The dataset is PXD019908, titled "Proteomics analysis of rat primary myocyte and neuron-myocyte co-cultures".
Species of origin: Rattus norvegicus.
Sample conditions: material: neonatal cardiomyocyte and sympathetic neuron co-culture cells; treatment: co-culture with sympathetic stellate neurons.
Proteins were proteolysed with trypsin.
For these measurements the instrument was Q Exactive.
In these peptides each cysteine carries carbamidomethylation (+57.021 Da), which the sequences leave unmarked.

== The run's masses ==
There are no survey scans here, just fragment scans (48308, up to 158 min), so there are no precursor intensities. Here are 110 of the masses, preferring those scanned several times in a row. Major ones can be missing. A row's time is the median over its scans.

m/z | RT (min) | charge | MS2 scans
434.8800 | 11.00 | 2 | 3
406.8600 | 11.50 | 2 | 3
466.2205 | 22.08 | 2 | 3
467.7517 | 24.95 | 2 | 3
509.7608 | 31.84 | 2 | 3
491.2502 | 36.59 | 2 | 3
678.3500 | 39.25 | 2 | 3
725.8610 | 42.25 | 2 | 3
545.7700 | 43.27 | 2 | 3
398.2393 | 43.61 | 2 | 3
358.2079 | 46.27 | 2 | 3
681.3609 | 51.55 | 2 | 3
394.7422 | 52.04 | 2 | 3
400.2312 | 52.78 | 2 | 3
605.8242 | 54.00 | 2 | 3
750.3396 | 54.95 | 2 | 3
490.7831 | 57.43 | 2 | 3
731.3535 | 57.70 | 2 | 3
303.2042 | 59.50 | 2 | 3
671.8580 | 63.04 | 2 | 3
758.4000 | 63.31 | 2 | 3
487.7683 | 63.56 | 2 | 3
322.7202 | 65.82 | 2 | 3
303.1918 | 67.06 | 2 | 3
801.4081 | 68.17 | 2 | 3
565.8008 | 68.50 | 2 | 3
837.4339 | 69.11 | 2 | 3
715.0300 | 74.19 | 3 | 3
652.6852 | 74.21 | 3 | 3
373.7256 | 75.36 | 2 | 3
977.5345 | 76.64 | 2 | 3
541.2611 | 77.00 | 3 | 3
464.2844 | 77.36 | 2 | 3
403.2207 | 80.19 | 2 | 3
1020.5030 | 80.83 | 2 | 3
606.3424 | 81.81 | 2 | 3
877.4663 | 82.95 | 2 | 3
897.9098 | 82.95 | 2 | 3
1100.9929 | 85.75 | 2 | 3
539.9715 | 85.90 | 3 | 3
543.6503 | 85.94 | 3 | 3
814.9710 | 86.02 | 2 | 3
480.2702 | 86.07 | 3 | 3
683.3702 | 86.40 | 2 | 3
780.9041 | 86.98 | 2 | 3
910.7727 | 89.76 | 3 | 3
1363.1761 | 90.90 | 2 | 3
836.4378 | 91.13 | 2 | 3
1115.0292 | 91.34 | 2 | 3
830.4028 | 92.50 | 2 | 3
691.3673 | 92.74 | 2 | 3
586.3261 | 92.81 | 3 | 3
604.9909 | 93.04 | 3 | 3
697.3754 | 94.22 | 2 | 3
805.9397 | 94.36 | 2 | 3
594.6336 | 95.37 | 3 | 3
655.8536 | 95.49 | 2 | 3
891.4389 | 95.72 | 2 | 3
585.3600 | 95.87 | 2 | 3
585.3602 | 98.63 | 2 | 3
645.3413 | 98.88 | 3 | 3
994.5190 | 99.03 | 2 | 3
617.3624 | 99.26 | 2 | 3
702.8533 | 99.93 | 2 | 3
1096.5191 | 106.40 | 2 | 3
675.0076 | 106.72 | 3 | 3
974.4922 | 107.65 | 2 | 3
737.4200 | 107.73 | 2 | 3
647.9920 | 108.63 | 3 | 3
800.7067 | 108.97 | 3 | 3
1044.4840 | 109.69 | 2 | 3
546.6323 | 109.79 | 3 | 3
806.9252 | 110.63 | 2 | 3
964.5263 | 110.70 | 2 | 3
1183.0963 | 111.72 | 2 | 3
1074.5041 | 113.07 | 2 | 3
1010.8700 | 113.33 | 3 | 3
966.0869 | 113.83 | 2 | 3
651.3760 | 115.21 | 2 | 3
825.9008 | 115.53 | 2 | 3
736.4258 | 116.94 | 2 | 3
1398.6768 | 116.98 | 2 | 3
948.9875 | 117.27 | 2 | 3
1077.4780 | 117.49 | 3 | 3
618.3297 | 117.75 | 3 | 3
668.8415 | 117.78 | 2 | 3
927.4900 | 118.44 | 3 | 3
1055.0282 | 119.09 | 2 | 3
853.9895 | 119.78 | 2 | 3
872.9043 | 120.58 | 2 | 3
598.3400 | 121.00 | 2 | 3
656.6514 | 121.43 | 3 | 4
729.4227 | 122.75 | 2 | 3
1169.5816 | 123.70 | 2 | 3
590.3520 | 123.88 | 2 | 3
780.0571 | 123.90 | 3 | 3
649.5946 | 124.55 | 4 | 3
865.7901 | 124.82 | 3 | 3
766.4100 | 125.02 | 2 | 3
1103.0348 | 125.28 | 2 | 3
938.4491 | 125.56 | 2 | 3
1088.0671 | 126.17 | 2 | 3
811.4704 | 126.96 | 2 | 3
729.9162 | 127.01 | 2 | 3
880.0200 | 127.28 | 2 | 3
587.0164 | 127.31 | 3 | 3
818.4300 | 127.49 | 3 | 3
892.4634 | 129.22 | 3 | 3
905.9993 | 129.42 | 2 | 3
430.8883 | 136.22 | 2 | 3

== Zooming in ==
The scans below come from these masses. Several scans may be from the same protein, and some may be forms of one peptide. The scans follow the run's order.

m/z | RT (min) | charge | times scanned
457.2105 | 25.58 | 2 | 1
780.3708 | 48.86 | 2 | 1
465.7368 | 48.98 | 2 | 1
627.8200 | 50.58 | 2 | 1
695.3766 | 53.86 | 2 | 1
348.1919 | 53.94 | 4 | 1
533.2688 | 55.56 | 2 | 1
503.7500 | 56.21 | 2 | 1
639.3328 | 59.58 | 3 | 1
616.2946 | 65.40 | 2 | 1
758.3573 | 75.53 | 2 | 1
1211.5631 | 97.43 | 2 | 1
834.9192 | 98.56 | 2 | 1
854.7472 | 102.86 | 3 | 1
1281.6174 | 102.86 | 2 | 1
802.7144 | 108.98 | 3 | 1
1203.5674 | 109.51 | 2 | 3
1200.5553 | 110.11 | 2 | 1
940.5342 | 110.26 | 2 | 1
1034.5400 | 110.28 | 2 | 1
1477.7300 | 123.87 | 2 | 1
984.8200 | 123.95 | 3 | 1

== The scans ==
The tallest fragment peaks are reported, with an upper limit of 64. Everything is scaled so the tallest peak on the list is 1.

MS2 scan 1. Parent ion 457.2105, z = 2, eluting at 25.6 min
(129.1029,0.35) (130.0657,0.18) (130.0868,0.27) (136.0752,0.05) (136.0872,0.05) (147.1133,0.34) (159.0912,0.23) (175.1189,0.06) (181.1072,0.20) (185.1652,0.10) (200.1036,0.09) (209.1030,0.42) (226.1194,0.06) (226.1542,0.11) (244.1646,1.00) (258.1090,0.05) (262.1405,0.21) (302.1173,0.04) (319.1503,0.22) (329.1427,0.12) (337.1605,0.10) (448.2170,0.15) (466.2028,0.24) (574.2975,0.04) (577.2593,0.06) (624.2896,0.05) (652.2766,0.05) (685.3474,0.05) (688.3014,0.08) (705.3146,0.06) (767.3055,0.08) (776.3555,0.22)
Annotated peaks: 147.1133 -> y1 +K, 262.1405 -> y2 +D, 448.2170 -> y3 +W, 577.2593 -> y4 +E, 705.3146 -> y5 +Q, 776.3555 -> y6 +A, 209.1030 -> b2 +HA, 337.1605 -> b3 +Q, 466.2028 -> b4 +E, 652.2766 -> b5 +W, 767.3055 -> b6 +D, 129.1029 -> y1-H2O, 130.0868 -> y1-NH3, 688.3014 -> y5-NH3, 319.1503 -> b3-H2O, 181.1072 -> a2, 624.2896 -> a5, 200.1036 -> internal-AQ, 258.1090 -> internal-QE, 329.1427 -> internal-AQE, 159.0912 -> imm. W
Proposed sequence: HAQEWDK 0.99
From: Amine oxidase [flavin-containing] A (Maoa, P21396)

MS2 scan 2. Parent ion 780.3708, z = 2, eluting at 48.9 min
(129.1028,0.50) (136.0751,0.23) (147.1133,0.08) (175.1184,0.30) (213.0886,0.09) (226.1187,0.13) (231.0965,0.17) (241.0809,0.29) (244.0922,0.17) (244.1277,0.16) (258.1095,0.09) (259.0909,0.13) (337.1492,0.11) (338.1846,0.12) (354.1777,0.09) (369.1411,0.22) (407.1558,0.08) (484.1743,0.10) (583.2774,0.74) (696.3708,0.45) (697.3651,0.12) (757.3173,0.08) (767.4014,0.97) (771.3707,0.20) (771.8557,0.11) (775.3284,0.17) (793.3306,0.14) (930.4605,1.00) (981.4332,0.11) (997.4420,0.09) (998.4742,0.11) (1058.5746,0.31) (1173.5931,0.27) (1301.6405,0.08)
Annotated peaks: 175.1184 -> y1 +R, 583.2774 -> y5, 696.3708 -> y6 +I, 767.4014 -> y7 +A, 930.4605 -> y8 +Y, 1058.5746 -> y9 +K, 1173.5931 -> y10 +D, 1301.6405 -> y11 +Q, 259.0909 -> b2 +EE, 793.3306 -> b6, 241.0809 -> b2-H2O, 369.1411 -> b3-H2O, 775.3284 -> b6-H2O, 231.0965 -> a2, 771.3707 -> prec-H2O^2, 771.8557 -> prec-NH3^2, 244.0922 -> internal-QD, 244.1277 -> internal-DK, 258.1095 -> internal-EQ, 136.0751 -> imm. Y
Proposed sequence: EEQDKYAIGSYTR 0.99
From: Acetyl-CoA acetyltransferase, mitochondrial (Acat1, P17764)

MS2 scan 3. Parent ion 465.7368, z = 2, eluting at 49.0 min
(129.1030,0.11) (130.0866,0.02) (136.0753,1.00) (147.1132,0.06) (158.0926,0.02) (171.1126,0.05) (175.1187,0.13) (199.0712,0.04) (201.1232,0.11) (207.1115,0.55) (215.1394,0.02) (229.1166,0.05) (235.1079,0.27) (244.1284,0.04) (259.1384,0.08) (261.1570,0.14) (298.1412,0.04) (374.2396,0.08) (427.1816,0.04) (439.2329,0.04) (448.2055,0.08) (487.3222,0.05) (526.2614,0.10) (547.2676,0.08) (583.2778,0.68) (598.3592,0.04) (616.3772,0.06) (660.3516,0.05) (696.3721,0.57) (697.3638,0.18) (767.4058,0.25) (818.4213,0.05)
Compared with scan 2, the neutral mass is about 629.27 Da lighter. Shared peaks include scan 2's y1, y5, y6 and y7.
Annotated peaks: 175.1187 -> y1 +R, 439.2329 -> y3 +YT, 526.2614 -> y4 +S, 583.2778 -> y5 +G, 696.3721 -> y6 +I, 767.4058 -> y7 +A, 235.1079 -> b2 +YA, 158.0926 -> y1-NH3, 259.1384 -> y2-NH3, 207.1115 -> a2, 171.1126 -> internal-IG, 136.0753 -> imm. Y
Proposed sequence: YAIGSYTR 0.99
From: Acetyl-CoA acetyltransferase, mitochondrial (Acat1, P17764)

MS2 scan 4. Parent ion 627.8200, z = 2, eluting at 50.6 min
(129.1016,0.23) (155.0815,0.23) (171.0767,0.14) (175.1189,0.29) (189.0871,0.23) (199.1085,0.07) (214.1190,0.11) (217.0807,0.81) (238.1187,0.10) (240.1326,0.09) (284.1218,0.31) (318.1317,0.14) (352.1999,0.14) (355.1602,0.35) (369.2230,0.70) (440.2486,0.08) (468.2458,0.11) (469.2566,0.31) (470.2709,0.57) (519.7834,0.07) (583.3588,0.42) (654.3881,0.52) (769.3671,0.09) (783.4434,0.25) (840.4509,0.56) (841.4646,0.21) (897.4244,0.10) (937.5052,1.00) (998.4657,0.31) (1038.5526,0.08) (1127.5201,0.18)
Annotated peaks: 175.1189 -> y1 +R, 369.2230 -> y3 +PP, 470.2709 -> y4 +T, 583.3588 -> y5 +I, 654.3881 -> y6 +A, 783.4434 -> y7 +E, 840.4509 -> y8 +G, 937.5052 -> y9 +P, 469.2566 -> y9^2, 1038.5526 -> y10 +T, 519.7834 -> y10^2, 217.0807 -> b2 +TD, 318.1317 -> b3 +T, 352.1999 -> y3-NH3, 189.0871 -> a2, 155.0815 -> internal-PG, 199.1085 -> internal-TP, 284.1218 -> internal-PGE, 355.1602 -> internal-PGEA, 468.2458 -> internal-PGEAI
Proposed sequence: TDTPGEAITPPR 0.99
From: LRP chaperone MESD (Mesd, Q5U2R7)

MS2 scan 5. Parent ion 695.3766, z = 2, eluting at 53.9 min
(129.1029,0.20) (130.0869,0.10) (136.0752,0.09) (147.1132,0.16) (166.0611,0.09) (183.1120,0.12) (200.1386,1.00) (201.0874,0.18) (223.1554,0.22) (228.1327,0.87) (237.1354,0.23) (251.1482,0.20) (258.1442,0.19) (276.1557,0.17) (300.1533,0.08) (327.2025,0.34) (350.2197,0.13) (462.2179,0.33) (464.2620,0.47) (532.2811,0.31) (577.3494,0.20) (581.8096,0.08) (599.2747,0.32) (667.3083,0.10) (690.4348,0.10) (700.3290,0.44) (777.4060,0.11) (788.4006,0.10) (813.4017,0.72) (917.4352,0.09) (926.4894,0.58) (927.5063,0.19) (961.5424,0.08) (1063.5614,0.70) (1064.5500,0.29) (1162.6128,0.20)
Annotated peaks: 147.1132 -> y1 +K, 276.1557 -> y2 +E, 462.2179 -> y4 +GE, 599.2747 -> y5 +H, 700.3290 -> y6 +T, 813.4017 -> y7 +I, 926.4894 -> y8 +I, 1063.5614 -> y9 +H, 532.2811 -> y9^2, 1162.6128 -> y10 +V, 581.8096 -> y10^2, 228.1327 -> b2 +NL, 327.2025 -> b3 +V, 464.2620 -> b4 +H, 577.3494 -> b5 +I, 690.4348 -> b6 +I, 129.1029 -> y1-H2O, 130.0869 -> y1-NH3, 258.1442 -> y2-H2O, 200.1386 -> a2, 223.1554 -> internal-HI-CO, 237.1354 -> internal-VH, 251.1482 -> internal-HI, 350.2197 -> internal-LVH
Proposed sequence: NLVHIITHGEEK 0.99
From: Myosin regulatory light chain 2, ventricular/cardiac muscle isoform (Myl2, P08733)

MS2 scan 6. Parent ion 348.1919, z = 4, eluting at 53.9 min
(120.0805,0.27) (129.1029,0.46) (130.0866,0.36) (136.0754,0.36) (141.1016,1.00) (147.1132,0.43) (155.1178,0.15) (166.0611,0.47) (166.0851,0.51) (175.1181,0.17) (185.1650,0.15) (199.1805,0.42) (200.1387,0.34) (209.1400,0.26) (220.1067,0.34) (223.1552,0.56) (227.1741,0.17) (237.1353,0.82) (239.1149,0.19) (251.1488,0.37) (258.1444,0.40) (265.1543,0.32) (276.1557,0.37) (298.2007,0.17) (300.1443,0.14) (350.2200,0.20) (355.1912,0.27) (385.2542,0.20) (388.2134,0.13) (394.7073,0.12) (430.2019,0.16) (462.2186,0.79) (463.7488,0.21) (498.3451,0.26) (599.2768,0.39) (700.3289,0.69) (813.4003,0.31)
The same neutral mass as scan 5, at another charge and at about the same time. Shared peaks include scan 5's y1, y2, y4, y5, y6 and y7.
Annotated peaks: 147.1132 -> y1 +K, 276.1557 -> y2 +E, 462.2186 -> y4 +GE, 599.2768 -> y5 +H, 300.1443 -> y5^2, 700.3289 -> y6 +T, 813.4003 -> y7 +I, 463.7488 -> y8^2 +I, 355.1912 -> y9^3 +H, 388.2134 -> y10^3 +V, 129.1029 -> y1-H2O, 130.0866 -> y1-NH3, 258.1444 -> y2-H2O, 200.1387 -> a2, 350.2200 -> internal-LVH
Proposed sequence: NLVHIITHGEEK 0.99
From: Myosin regulatory light chain 2, ventricular/cardiac muscle isoform (Myl2, P08733)

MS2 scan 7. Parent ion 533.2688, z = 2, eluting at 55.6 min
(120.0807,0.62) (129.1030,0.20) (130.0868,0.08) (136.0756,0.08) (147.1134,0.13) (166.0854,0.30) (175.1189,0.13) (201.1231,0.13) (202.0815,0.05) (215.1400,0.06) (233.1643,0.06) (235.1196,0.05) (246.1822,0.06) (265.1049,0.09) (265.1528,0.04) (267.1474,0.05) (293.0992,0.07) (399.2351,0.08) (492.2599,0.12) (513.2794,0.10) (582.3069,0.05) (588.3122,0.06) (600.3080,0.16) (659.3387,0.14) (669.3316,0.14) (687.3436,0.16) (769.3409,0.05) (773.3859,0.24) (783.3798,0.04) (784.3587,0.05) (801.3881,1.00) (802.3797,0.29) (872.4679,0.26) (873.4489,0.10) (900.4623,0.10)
Annotated peaks: 166.0854 -> y1 +F, 265.1528 -> y2 +V, 399.2351 -> b3 +RLE, 513.2794 -> b5 +GG, 600.3080 -> b6 +S, 687.3436 -> b7 +S, 801.3881 -> b8 +N, 900.4623 -> b9 +V, 582.3069 -> b6-H2O, 669.3316 -> b7-H2O, 783.3798 -> b8-H2O, 784.3587 -> b8-NH3, 773.3859 -> a8, 202.0815 -> internal-SN, 120.0807 -> imm. F
Proposed sequence: RLEGGSSNVF 0.99
From: Myosin regulatory light chain 2, ventricular/cardiac muscle isoform (Myl2, P08733)

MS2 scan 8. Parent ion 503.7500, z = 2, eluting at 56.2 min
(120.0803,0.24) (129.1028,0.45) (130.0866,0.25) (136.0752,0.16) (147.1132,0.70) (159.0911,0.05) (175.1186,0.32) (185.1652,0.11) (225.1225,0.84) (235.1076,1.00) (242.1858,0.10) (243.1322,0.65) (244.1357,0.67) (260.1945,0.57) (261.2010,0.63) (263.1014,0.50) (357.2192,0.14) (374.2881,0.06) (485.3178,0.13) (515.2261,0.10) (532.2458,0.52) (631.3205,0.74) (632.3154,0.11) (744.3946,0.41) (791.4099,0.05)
Annotated peaks: 175.1186 -> y1 +R, 532.2458 -> y4 +NQD, 631.3205 -> y5 +V, 744.3946 -> y6 +L, 263.1014 -> b2 +DF, 235.1076 -> a2, 120.0803 -> imm. F
Proposed sequence: DFLVNQDR 0.98
From: LRP chaperone MESD (Mesd, Q5U2R7)

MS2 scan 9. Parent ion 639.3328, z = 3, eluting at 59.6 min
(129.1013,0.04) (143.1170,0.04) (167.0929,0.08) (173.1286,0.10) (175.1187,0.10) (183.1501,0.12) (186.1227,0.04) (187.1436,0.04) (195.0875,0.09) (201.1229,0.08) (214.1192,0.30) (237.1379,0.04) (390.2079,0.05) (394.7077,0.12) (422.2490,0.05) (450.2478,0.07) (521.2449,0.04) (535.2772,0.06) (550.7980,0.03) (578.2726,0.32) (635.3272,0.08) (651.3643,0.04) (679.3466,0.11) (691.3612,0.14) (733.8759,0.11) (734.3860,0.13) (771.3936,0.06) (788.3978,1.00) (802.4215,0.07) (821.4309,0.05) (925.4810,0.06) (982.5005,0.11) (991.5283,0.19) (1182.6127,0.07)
Annotated peaks: 175.1187 -> y1 +R, 390.2079 -> y4 +SGA, 521.2449 -> y5 +M, 578.2726 -> y6 +G, 691.3612 -> y7 +I, 788.3978 -> y8 +P, 394.7077 -> y8^2, 925.4810 -> y9 +H, 982.5005 -> y10 +G, 1182.6127 -> y12 +SL, 733.8759 -> y16^2, 802.4215 -> y17^2 +H, 535.2772 -> y17^3, 214.1192 -> b2 +VN, 450.2478 -> b4 +VH, 635.3272 -> b7 +GGA, 734.3860 -> b8 +V, 821.4309 -> b9 +S, 991.5283 -> b11 +LG, 771.3936 -> y8-NH3, 186.1227 -> a2, 422.2490 -> a4, 167.0929 -> internal-HG-CO, 173.1286 -> internal-SL-CO, 195.0875 -> internal-HG, 201.1229 -> internal-SL
Proposed sequence: VNVHGGAVSLGHPIGMSGAR 0.99
From: Acetyl-CoA acetyltransferase, mitochondrial (Acat1, P17764)

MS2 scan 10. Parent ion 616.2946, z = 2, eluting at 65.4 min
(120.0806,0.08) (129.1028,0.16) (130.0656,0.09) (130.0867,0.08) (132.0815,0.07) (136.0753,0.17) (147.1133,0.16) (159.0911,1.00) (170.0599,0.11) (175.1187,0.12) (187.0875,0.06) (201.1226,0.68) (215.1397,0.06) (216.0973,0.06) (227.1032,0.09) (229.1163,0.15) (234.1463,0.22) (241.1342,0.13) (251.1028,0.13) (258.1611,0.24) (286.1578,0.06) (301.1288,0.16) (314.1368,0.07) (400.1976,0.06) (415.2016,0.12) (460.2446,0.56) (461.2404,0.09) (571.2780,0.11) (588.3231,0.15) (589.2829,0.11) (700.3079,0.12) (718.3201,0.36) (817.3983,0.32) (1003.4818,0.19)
Annotated peaks: 147.1133 -> y1 +K, 234.1463 -> y2 +S, 460.2446 -> y4 +PE, 589.2829 -> y5 +E, 718.3201 -> y6 +E, 817.3983 -> y7 +V, 1003.4818 -> y8 +W, 229.1163 -> b2 +DI, 415.2016 -> b3 +W, 129.1028 -> y1-H2O, 130.0867 -> y1-NH3, 571.2780 -> y5-H2O, 700.3079 -> y6-H2O, 400.1976 -> y7-H2O^2, 201.1226 -> a2, 227.1032 -> internal-EP, 258.1611 -> internal-WV-CO, 286.1578 -> internal-WV, 314.1368 -> internal-PES, 159.0911 -> imm. W
Proposed sequence: DIWVEEPESK 0.99
From: Amine oxidase [flavin-containing] A (Maoa, P21396)

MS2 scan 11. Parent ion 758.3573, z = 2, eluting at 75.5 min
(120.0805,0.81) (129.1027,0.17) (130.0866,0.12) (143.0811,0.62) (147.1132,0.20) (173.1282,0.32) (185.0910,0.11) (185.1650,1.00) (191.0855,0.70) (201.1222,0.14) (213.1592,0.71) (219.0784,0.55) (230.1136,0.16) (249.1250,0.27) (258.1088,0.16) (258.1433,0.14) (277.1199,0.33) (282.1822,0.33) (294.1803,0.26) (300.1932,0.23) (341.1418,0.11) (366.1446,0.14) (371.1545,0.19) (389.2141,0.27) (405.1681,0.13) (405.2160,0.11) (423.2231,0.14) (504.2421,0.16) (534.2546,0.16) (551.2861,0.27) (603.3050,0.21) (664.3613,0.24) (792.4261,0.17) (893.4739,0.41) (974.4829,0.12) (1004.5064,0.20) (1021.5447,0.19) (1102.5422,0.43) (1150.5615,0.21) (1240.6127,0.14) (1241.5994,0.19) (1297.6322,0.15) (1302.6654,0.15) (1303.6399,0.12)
Annotated peaks: 147.1132 -> y1 +K, 294.1803 -> y2 +F, 423.2231 -> y3 +E, 551.2861 -> y4 +Q, 664.3613 -> y5 +I, 792.4261 -> y6 +Q, 893.4739 -> y7 +T, 1021.5447 -> y8 +Q, 1150.5615 -> y9 +E, 1297.6322 -> y10 +F, 219.0784 -> b2 +SM, 366.1446 -> b3 +F, 129.1027 -> y1-H2O, 130.0866 -> y1-NH3, 405.2160 -> y3-H2O, 534.2546 -> y4-NH3, 1004.5064 -> y8-NH3, 191.0855 -> a2, 230.1136 -> internal-QT, 249.1250 -> internal-FE-CO, 258.1088 -> internal-EQ, 277.1199 -> internal-FE, 120.0805 -> imm. F
Proposed sequence: SMFEQTQIQEFK 0.99
From: Myosin regulatory light chain 2, ventricular/cardiac muscle isoform (Myl2, P08733)

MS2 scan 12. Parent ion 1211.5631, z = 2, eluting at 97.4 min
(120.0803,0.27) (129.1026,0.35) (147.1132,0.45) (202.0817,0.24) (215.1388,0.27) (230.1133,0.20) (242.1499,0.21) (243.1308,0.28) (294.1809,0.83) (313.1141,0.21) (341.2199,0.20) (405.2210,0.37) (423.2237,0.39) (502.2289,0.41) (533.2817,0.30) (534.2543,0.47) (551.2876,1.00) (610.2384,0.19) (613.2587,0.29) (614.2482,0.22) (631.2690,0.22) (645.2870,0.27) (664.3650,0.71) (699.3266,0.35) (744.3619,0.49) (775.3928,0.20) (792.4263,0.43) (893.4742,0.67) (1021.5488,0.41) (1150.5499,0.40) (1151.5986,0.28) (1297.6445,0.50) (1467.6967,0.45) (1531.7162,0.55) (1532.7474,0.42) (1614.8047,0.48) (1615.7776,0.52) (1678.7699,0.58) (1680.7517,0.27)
Compared with scan 11, this peptide measures about 906.41 Da heavier. Shared peaks include scan 11's y2, y3, y4, y5, y6, y7, y8 and y10.
Annotated peaks: 147.1132 -> y1 +K, 294.1809 -> y2 +F, 423.2237 -> y3 +E, 551.2876 -> y4 +Q, 664.3650 -> y5 +I, 792.4263 -> y6 +Q, 893.4742 -> y7 +T, 1021.5488 -> y8 +Q, 1297.6445 -> y10 +FE, 1531.7162 -> y12 +SM(ox), 1678.7699 -> y13 +F, 243.1308 -> b2 +LE, 645.2870 -> b7, 744.3619 -> b8 +V, 129.1026 -> y1-H2O, 405.2210 -> y3-H2O, 533.2817 -> y4-H2O, 534.2543 -> y4-NH3, 775.3928 -> y6-NH3, 215.1388 -> a2, 202.0817 -> internal-SN, 230.1133 -> internal-QT, 242.1499 -> internal-QI, 120.0803 -> imm. F
Proposed sequence: LEGGSSNVFSM(ox)FEQTQIQEFK 0.99
From: Myosin regulatory light chain 2, ventricular/cardiac muscle isoform (Myl2, P08733)

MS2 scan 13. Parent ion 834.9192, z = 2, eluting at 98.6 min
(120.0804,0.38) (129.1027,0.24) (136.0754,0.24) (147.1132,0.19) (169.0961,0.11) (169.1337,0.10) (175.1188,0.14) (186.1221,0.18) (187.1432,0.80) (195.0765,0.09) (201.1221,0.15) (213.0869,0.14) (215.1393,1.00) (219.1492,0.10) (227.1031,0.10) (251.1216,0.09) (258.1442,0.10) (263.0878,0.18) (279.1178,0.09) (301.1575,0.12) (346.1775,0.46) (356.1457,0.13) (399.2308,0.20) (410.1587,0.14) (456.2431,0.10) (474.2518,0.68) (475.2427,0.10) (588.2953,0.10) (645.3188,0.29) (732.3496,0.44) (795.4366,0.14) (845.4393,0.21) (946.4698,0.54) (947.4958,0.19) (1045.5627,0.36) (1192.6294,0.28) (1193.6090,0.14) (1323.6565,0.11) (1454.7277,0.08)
Annotated peaks: 147.1132 -> y1 +K, 474.2518 -> y4 +PTE, 588.2953 -> y5 +N, 645.3188 -> y6 +G, 732.3496 -> y7 +S, 845.4393 -> y8 +I, 946.4698 -> y9 +T, 1045.5627 -> y10 +V, 1192.6294 -> y11 +F, 1323.6565 -> y12 +M, 1454.7277 -> y13 +M, 215.1393 -> b2 +TL, 346.1775 -> b3 +M, 129.1027 -> y1-H2O, 258.1442 -> y2-H2O, 456.2431 -> y4-H2O, 187.1432 -> a2, 201.1221 -> internal-VT, 251.1216 -> internal-MF-CO, 263.0878 -> internal-MM, 279.1178 -> internal-MF, 410.1587 -> internal-MMF, 120.0804 -> imm. F
Proposed sequence: TLMMFVTISGNPTEK 0.99
From: LRP chaperone MESD (Mesd, Q5U2R7)

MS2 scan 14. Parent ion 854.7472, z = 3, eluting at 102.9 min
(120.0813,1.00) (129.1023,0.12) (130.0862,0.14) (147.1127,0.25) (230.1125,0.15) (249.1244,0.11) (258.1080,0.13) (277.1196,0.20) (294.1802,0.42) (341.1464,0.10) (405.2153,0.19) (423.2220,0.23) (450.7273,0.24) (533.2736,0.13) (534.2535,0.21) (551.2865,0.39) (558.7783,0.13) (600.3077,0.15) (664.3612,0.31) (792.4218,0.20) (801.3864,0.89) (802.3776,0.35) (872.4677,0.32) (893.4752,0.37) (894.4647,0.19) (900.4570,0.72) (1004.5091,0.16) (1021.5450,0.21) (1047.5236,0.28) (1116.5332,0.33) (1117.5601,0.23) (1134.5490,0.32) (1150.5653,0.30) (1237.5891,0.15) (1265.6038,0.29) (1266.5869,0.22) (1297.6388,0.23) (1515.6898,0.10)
Against scan 11, this peptide measures about 1046.52 Da heavier. Recurring here: that scan's y3, y4, y5, y6, y7, y8, y9 and y10. Shifted by that mass: scan 11's b2 to 1265.6038 (b12 here).
Annotated peaks: 147.1127 -> y1 +K, 294.1802 -> y2 +F, 423.2220 -> y3 +E, 551.2865 -> y4 +Q, 664.3612 -> y5 +I, 792.4218 -> y6 +Q, 893.4752 -> y7 +T, 1021.5450 -> y8 +Q, 1150.5653 -> y9 +E, 1297.6388 -> y10 +F, 1515.6898 -> y12 +SM, 600.3077 -> b6, 801.3864 -> b8 +SN, 900.4570 -> b9 +V, 450.7273 -> b9^2, 1047.5236 -> b10 +F, 1134.5490 -> b11 +S, 1265.6038 -> b12 +M, 129.1023 -> y1-H2O, 130.0862 -> y1-NH3, 405.2153 -> y3-H2O, 533.2736 -> y4-H2O, 534.2535 -> y4-NH3, 1004.5091 -> y8-NH3, 1116.5332 -> b11-H2O, 558.7783 -> b11-H2O^2, 1237.5891 -> a12, 230.1125 -> internal-QT, 249.1244 -> internal-FE-CO, 258.1080 -> internal-EQ, 277.1196 -> internal-FE, 120.0813 -> imm. F
Proposed sequence: RLEGGSSNVFSMFEQTQIQEFK 0.99
From: Myosin regulatory light chain 2, ventricular/cardiac muscle isoform (Myl2, P08733)

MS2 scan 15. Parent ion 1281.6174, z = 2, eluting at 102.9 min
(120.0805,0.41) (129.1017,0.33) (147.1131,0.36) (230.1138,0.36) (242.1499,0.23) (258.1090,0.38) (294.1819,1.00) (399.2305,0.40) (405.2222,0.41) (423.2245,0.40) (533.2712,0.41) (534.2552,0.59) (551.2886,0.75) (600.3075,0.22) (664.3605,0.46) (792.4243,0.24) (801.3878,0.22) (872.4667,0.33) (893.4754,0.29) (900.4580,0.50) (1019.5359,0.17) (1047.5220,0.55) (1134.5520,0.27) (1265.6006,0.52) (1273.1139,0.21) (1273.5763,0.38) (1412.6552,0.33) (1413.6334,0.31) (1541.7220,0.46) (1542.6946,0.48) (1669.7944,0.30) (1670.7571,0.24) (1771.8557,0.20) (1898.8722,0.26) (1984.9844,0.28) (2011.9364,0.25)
The same neutral mass as scan 14, in a different charge state and at about the same time. The peaks in common include that scan's b12, y1, y2, y3, y4, y5, y6 and y7.
Annotated peaks: 147.1131 -> y1 +K, 294.1819 -> y2 +F, 423.2245 -> y3 +E, 551.2886 -> y4 +Q, 664.3605 -> y5 +I, 792.4243 -> y6 +Q, 893.4754 -> y7 +T, 399.2305 -> b3 +RLE, 600.3075 -> b6 +GGS, 801.3878 -> b8 +SN, 900.4580 -> b9 +V, 1047.5220 -> b10 +F, 1134.5520 -> b11 +S, 1265.6006 -> b12 +M, 1412.6552 -> b13 +F, 1541.7220 -> b14 +E, 1669.7944 -> b15 +Q, 1898.8722 -> b17 +TQ, 2011.9364 -> b18 +I, 129.1017 -> y1-H2O, 533.2712 -> y4-H2O, 534.2552 -> y4-NH3, 1273.1139 -> prec-NH3^2, 230.1138 -> internal-QT, 242.1499 -> internal-QI, 258.1090 -> internal-EQ, 120.0805 -> imm. F
Proposed sequence: RLEGGSSNVFSMFEQTQIQEFK 0.99
From: Myosin regulatory light chain 2, ventricular/cardiac muscle isoform (Myl2, P08733)

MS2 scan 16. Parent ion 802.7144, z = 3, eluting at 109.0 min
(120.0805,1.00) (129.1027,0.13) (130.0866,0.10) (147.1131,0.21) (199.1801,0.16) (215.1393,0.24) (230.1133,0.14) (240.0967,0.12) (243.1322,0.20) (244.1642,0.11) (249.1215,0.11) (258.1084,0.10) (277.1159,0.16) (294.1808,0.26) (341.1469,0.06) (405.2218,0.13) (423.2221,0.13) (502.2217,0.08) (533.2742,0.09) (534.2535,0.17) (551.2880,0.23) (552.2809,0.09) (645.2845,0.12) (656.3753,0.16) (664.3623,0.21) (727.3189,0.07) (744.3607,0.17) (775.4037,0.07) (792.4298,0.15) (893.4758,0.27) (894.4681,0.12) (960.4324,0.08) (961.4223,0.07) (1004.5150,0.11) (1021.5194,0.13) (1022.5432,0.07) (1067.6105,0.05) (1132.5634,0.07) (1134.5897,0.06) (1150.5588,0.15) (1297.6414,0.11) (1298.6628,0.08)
Relative to scan 12, this peptide measures about 15.99 Da lighter. Shared peaks include scan 12's y1, y2, y3, y4, y5, y6, y7 and y10.
Annotated peaks: 147.1131 -> y1 +K, 294.1808 -> y2 +F, 423.2221 -> y3 +E, 551.2880 -> y4 +Q, 664.3623 -> y5 +I, 792.4298 -> y6 +Q, 893.4758 -> y7 +T, 1021.5194 -> y8 +Q, 1150.5588 -> y9 +E, 1297.6414 -> y10 +F, 243.1322 -> b2 +LE, 645.2845 -> b7, 744.3607 -> b8 +V, 129.1027 -> y1-H2O, 130.0866 -> y1-NH3, 533.2742 -> y4-H2O, 534.2535 -> y4-NH3, 775.4037 -> y6-NH3, 1004.5150 -> y8-NH3, 1132.5634 -> y9-H2O, 727.3189 -> b8-NH3, 960.4324 -> b10-H2O, 961.4223 -> b10-NH3, 215.1393 -> a2, 230.1133 -> internal-QT, 240.0967 -> internal-EQ-H2O, 249.1215 -> internal-FE-CO, 258.1084 -> internal-EQ, 277.1159 -> internal-FE, 120.0805 -> imm. F
Proposed sequence: LEGGSSNVFSMFEQTQIQEFK 0.99
From: Myosin regulatory light chain 2, ventricular/cardiac muscle isoform (Myl2, P08733)

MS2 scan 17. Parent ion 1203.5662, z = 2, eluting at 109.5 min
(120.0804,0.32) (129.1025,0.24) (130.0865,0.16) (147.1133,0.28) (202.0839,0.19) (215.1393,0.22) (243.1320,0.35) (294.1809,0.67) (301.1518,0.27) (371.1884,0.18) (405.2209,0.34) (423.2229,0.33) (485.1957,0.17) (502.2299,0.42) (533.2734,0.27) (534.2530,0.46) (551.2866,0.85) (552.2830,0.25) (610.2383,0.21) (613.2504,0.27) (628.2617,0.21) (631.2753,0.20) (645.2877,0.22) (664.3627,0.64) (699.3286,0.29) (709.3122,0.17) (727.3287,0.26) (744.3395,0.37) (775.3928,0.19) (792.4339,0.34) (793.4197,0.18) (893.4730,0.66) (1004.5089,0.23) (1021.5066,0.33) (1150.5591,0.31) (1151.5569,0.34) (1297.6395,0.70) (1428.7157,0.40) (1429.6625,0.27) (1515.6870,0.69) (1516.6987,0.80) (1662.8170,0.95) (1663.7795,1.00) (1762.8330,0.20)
Same neutral mass as scan 16, at another charge. Recurring here: that scan's y2, y3, y4, y5, y6, y7, y9 and y10.
Annotated peaks: 147.1133 -> y1 +K, 294.1809 -> y2 +F, 423.2229 -> y3 +E, 551.2866 -> y4 +Q, 664.3627 -> y5 +I, 792.4339 -> y6 +Q, 893.4730 -> y7 +T, 1150.5591 -> y9 +EQ, 1297.6395 -> y10 +F, 1515.6870 -> y12 +SM, 243.1320 -> b2 +LE, 645.2877 -> b7, 744.3395 -> b8 +V, 129.1025 -> y1-H2O, 130.0865 -> y1-NH3, 405.2209 -> y3-H2O, 533.2734 -> y4-H2O, 534.2530 -> y4-NH3, 775.3928 -> y6-NH3, 1004.5089 -> y8-NH3, 628.2617 -> b7-NH3, 727.3287 -> b8-NH3, 215.1393 -> a2, 202.0839 -> internal-SN, 301.1518 -> internal-SNV, 120.0804 -> imm. F, 1151.5569 -> y9+i, 1516.6987 -> y12+i
Proposed sequence: LEGGSSNVFSMFEQTQIQEFK 0.99
From: Myosin regulatory light chain 2, ventricular/cardiac muscle isoform (Myl2, P08733)

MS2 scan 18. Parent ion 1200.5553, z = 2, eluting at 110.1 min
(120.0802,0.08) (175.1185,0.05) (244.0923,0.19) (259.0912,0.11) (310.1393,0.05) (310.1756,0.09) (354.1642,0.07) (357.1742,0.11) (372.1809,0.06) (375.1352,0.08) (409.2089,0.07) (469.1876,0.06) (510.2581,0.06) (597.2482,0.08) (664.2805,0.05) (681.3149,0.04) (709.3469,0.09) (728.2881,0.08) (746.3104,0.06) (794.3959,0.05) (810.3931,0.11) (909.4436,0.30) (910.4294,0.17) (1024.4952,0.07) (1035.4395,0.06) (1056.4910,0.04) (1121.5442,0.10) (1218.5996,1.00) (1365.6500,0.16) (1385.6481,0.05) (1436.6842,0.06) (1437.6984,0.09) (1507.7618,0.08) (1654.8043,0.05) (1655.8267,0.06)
Annotated peaks: 310.1756 -> y2 +YK, 709.3469 -> y6, 810.3931 -> y7 +T, 1024.4952 -> y9 +DV, 1121.5442 -> y10 +P, 1218.5996 -> y11 +P, 1365.6500 -> y12 +F, 1436.6842 -> y13 +A, 1507.7618 -> y14 +A, 1654.8043 -> y15 +F, 259.0912 -> b2 +EE, 372.1809 -> b3 +I, 746.3104 -> b6 +DQM, 1035.4395 -> b9 +FAA, 354.1642 -> b3-H2O, 469.1876 -> b4-H2O, 597.2482 -> b5-H2O, 728.2881 -> b6-H2O, 244.0923 -> internal-DQ, 310.1393 -> internal-PPD, 357.1742 -> internal-IDQ, 375.1352 -> internal-DQM, 409.2089 -> internal-PPDV, 120.0802 -> imm. F, 1437.6984 -> y13+i
Proposed sequence: EEIDQMFAAFPPDVTGNLDYK 0.99
From: Myosin regulatory light chain 2, ventricular/cardiac muscle isoform (Myl2, P08733)

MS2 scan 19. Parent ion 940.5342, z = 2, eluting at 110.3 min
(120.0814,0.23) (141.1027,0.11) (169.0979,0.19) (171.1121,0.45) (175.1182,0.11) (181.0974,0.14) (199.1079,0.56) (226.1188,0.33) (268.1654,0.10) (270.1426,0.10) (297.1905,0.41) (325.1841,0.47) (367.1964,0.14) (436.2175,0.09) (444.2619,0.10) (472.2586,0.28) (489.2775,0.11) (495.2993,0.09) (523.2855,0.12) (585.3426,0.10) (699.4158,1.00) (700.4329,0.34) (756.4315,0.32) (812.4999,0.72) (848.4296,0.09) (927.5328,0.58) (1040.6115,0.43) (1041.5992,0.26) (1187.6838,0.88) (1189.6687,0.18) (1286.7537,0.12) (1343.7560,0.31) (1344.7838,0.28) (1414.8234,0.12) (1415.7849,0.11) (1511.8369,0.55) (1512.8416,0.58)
Annotated peaks: 175.1182 -> y1 +R, 489.2775 -> y4 +SNI, 699.4158 -> y6 +PI, 812.4999 -> y7 +I, 927.5328 -> y8 +D, 1040.6115 -> y9 +I, 1187.6838 -> y10 +F, 1286.7537 -> y11 +V, 1343.7560 -> y12 +G, 1414.8234 -> y13 +A, 1511.8369 -> y14 +P, 756.4315 -> y14^2, 171.1121 -> b2 +VA, 268.1654 -> b3 +P, 472.2586 -> y4-NH3, 585.3426 -> y5-NH3, 141.1027 -> internal-AP-CO, 169.0979 -> internal-AP, 181.0974 -> internal-PT-H2O, 199.1079 -> internal-PT, 226.1188 -> internal-PAG, 270.1426 -> internal-APT, 367.1964 -> internal-APTP, 523.2855 -> internal-PTPAGV, 120.0814 -> imm. F, 1512.8416 -> y14+i
Proposed sequence: VAPTPAGVFIDIPISNIR 0.99
From: Dihydrolipoyllysine-residue acetyltransferase component of pyruvate dehydrogenase complex, mitochondrial (Dlat, P08461)

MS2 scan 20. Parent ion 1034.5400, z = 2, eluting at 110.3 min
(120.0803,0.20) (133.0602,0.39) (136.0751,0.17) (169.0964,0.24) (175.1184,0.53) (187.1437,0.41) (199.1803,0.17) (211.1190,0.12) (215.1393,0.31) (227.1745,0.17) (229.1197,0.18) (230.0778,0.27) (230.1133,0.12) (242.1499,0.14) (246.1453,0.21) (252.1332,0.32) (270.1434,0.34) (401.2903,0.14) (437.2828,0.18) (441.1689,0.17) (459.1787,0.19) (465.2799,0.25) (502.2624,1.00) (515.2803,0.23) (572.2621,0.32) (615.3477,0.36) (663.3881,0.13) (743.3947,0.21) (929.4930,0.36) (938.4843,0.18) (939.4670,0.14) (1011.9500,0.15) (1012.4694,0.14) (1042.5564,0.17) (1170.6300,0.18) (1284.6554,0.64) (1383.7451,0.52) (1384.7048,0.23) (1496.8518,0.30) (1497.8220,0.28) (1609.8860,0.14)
Annotated peaks: 175.1184 -> y1 +R, 502.2624 -> y4 +PTE, 615.3477 -> y5 +L, 743.3947 -> y6 +Q, 929.4930 -> y7 +W, 1042.5564 -> y8 +L, 1170.6300 -> y9 +Q, 1284.6554 -> y10 +N, 1383.7451 -> y11 +V, 1496.8518 -> y12 +L, 1609.8860 -> y13 +L, 230.0778 -> b2 +DN, 459.1787 -> b4 +TQ, 572.2621 -> b5 +L, 441.1689 -> b4-H2O, 199.1803 -> internal-LL-CO, 227.1745 -> internal-LL, 230.1133 -> internal-TQ, 242.1499 -> internal-QL
Proposed sequence: DNTQLLVNQLWQLPTER 0.99
From: Ribosome biogenesis regulatory protein homolog (Rrs1, A1A5P2)

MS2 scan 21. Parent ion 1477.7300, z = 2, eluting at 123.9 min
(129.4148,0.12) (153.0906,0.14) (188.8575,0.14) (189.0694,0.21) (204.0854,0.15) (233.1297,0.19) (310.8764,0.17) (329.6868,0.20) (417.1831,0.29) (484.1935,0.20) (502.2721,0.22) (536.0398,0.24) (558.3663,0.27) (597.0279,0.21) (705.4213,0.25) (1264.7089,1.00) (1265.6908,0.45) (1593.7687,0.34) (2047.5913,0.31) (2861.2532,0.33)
Annotated peaks: 558.3663 -> y5, 705.4213 -> y6 +F, 1264.7089 -> y11, 189.0694 -> b2 +GM, 417.1831 -> b4 +LD
Proposed sequence: GMLDIGDESLTDLEAQPYEAVFLQAVK via the M+2 peak 0.60
From: Endoplasmic reticulum protein SC65 (P3h4, Q64375), if the peptide is right

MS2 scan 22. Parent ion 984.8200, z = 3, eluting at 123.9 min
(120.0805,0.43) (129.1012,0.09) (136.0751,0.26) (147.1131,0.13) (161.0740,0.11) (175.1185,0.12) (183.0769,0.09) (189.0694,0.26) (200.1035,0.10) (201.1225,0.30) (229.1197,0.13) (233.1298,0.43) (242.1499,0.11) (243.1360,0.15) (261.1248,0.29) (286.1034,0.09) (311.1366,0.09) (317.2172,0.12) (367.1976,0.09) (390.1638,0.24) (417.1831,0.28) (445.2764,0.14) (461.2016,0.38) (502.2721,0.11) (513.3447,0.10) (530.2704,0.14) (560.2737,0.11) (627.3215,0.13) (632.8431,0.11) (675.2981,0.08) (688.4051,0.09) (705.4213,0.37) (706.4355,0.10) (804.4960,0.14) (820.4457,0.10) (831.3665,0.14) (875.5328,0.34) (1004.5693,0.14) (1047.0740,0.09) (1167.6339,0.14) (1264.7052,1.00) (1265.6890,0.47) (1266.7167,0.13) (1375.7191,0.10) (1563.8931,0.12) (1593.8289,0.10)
Annotated peaks: 147.1131 -> y1 +K, 317.2172 -> y3 +AV, 445.2764 -> y4 +Q, 705.4213 -> y6 +FL, 804.4960 -> y7 +V, 875.5328 -> y8 +A, 1004.5693 -> y9 +E, 1167.6339 -> y10 +Y, 1264.7052 -> y11 +P, 632.8431 -> y11^2, 189.0694 -> b2 +GM, 417.1831 -> b4 +LD, 530.2704 -> b5 +I, 831.3665 -> b8 +GDE, 129.1012 -> y1-H2O, 688.4051 -> y6-NH3, 1375.7191 -> y12-NH3, 161.0740 -> a2, 502.2721 -> a5, 200.1035 -> internal-AQ, 201.1225 -> internal-SL, 229.1197 -> internal-LD, 233.1298 -> internal-PY-CO, 242.1499 -> internal-LQ, 261.1248 -> internal-PY, 390.1638 -> internal-PYE, 461.2016 -> internal-PYEA, 560.2737 -> internal-PYEAV, 120.0805 -> imm. F, 136.0751 -> imm. Y
Proposed sequence: GMLDIGDESLTDLEAQPYEAVFLQAVK 0.99
From: Endoplasmic reticulum protein SC65 (P3h4, Q64375)

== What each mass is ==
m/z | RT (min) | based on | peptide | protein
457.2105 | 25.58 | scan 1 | HAQEWDK | Maoa
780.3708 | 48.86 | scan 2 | EEQDKYAIGSYTR | Acat1
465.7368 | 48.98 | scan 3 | YAIGSYTR | Acat1
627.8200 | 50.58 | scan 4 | TDTPGEAITPPR | Mesd
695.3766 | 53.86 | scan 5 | NLVHIITHGEEK | Myl2
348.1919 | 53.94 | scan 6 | NLVHIITHGEEK | Myl2
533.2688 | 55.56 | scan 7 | RLEGGSSNVF | Myl2
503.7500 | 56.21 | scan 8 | DFLVNQDR | Mesd
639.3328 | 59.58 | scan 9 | VNVHGGAVSLGHPIGMSGAR | Acat1
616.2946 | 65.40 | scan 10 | DIWVEEPESK | Maoa
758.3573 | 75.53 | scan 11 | SMFEQTQIQEFK | Myl2
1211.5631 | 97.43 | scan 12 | LEGGSSNVFSM(ox)FEQTQIQEFK | Myl2
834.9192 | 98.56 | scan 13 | TLMMFVTISGNPTEK | Mesd
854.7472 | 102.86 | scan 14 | RLEGGSSNVFSMFEQTQIQEFK | Myl2
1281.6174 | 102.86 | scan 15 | RLEGGSSNVFSMFEQTQIQEFK | Myl2
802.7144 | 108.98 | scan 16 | LEGGSSNVFSMFEQTQIQEFK | Myl2
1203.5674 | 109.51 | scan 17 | LEGGSSNVFSMFEQTQIQEFK | Myl2
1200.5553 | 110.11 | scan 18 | EEIDQMFAAFPPDVTGNLDYK | Myl2
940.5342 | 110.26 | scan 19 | VAPTPAGVFIDIPISNIR | Dlat
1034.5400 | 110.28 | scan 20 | DNTQLLVNQLWQLPTER | Rrs1
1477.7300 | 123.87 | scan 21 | GMLDIGDESLTDLEAQPYEAVFLQAVK via the M+2 peak (uncertain) | P3h4, if the peptide is right
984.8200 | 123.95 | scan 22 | GMLDIGDESLTDLEAQPYEAVFLQAVK | P3h4

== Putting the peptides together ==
- Scans 1 and 10: 2 peptides of Amine oxidase [flavin-containing] A (Maoa, P21396). These scans cover residues 148-154 and 470-479 of its 526 residues.
- Scans 2, 3 and 9: 3 peptides of Acetyl-CoA acetyltransferase, mitochondrial (Acat1, P17764). These scans cover residues 206-218 and 371-390 of its 424 residues.
- Scans 4, 8 and 13: 3 peptides of LRP chaperone MESD (Mesd, Q5U2R7). These scans cover residues 30-41, 104-118 and 163-170 of its 224 residues.
- Scans 5, 6, 7, 11, 12, 14, 15, 16, 17 and 18: 6 peptides of Myosin regulatory light chain 2, ventricular/cardiac muscle isoform (Myl2, P08733). These scans cover residues 9-30 and 133-165 of its 166 residues.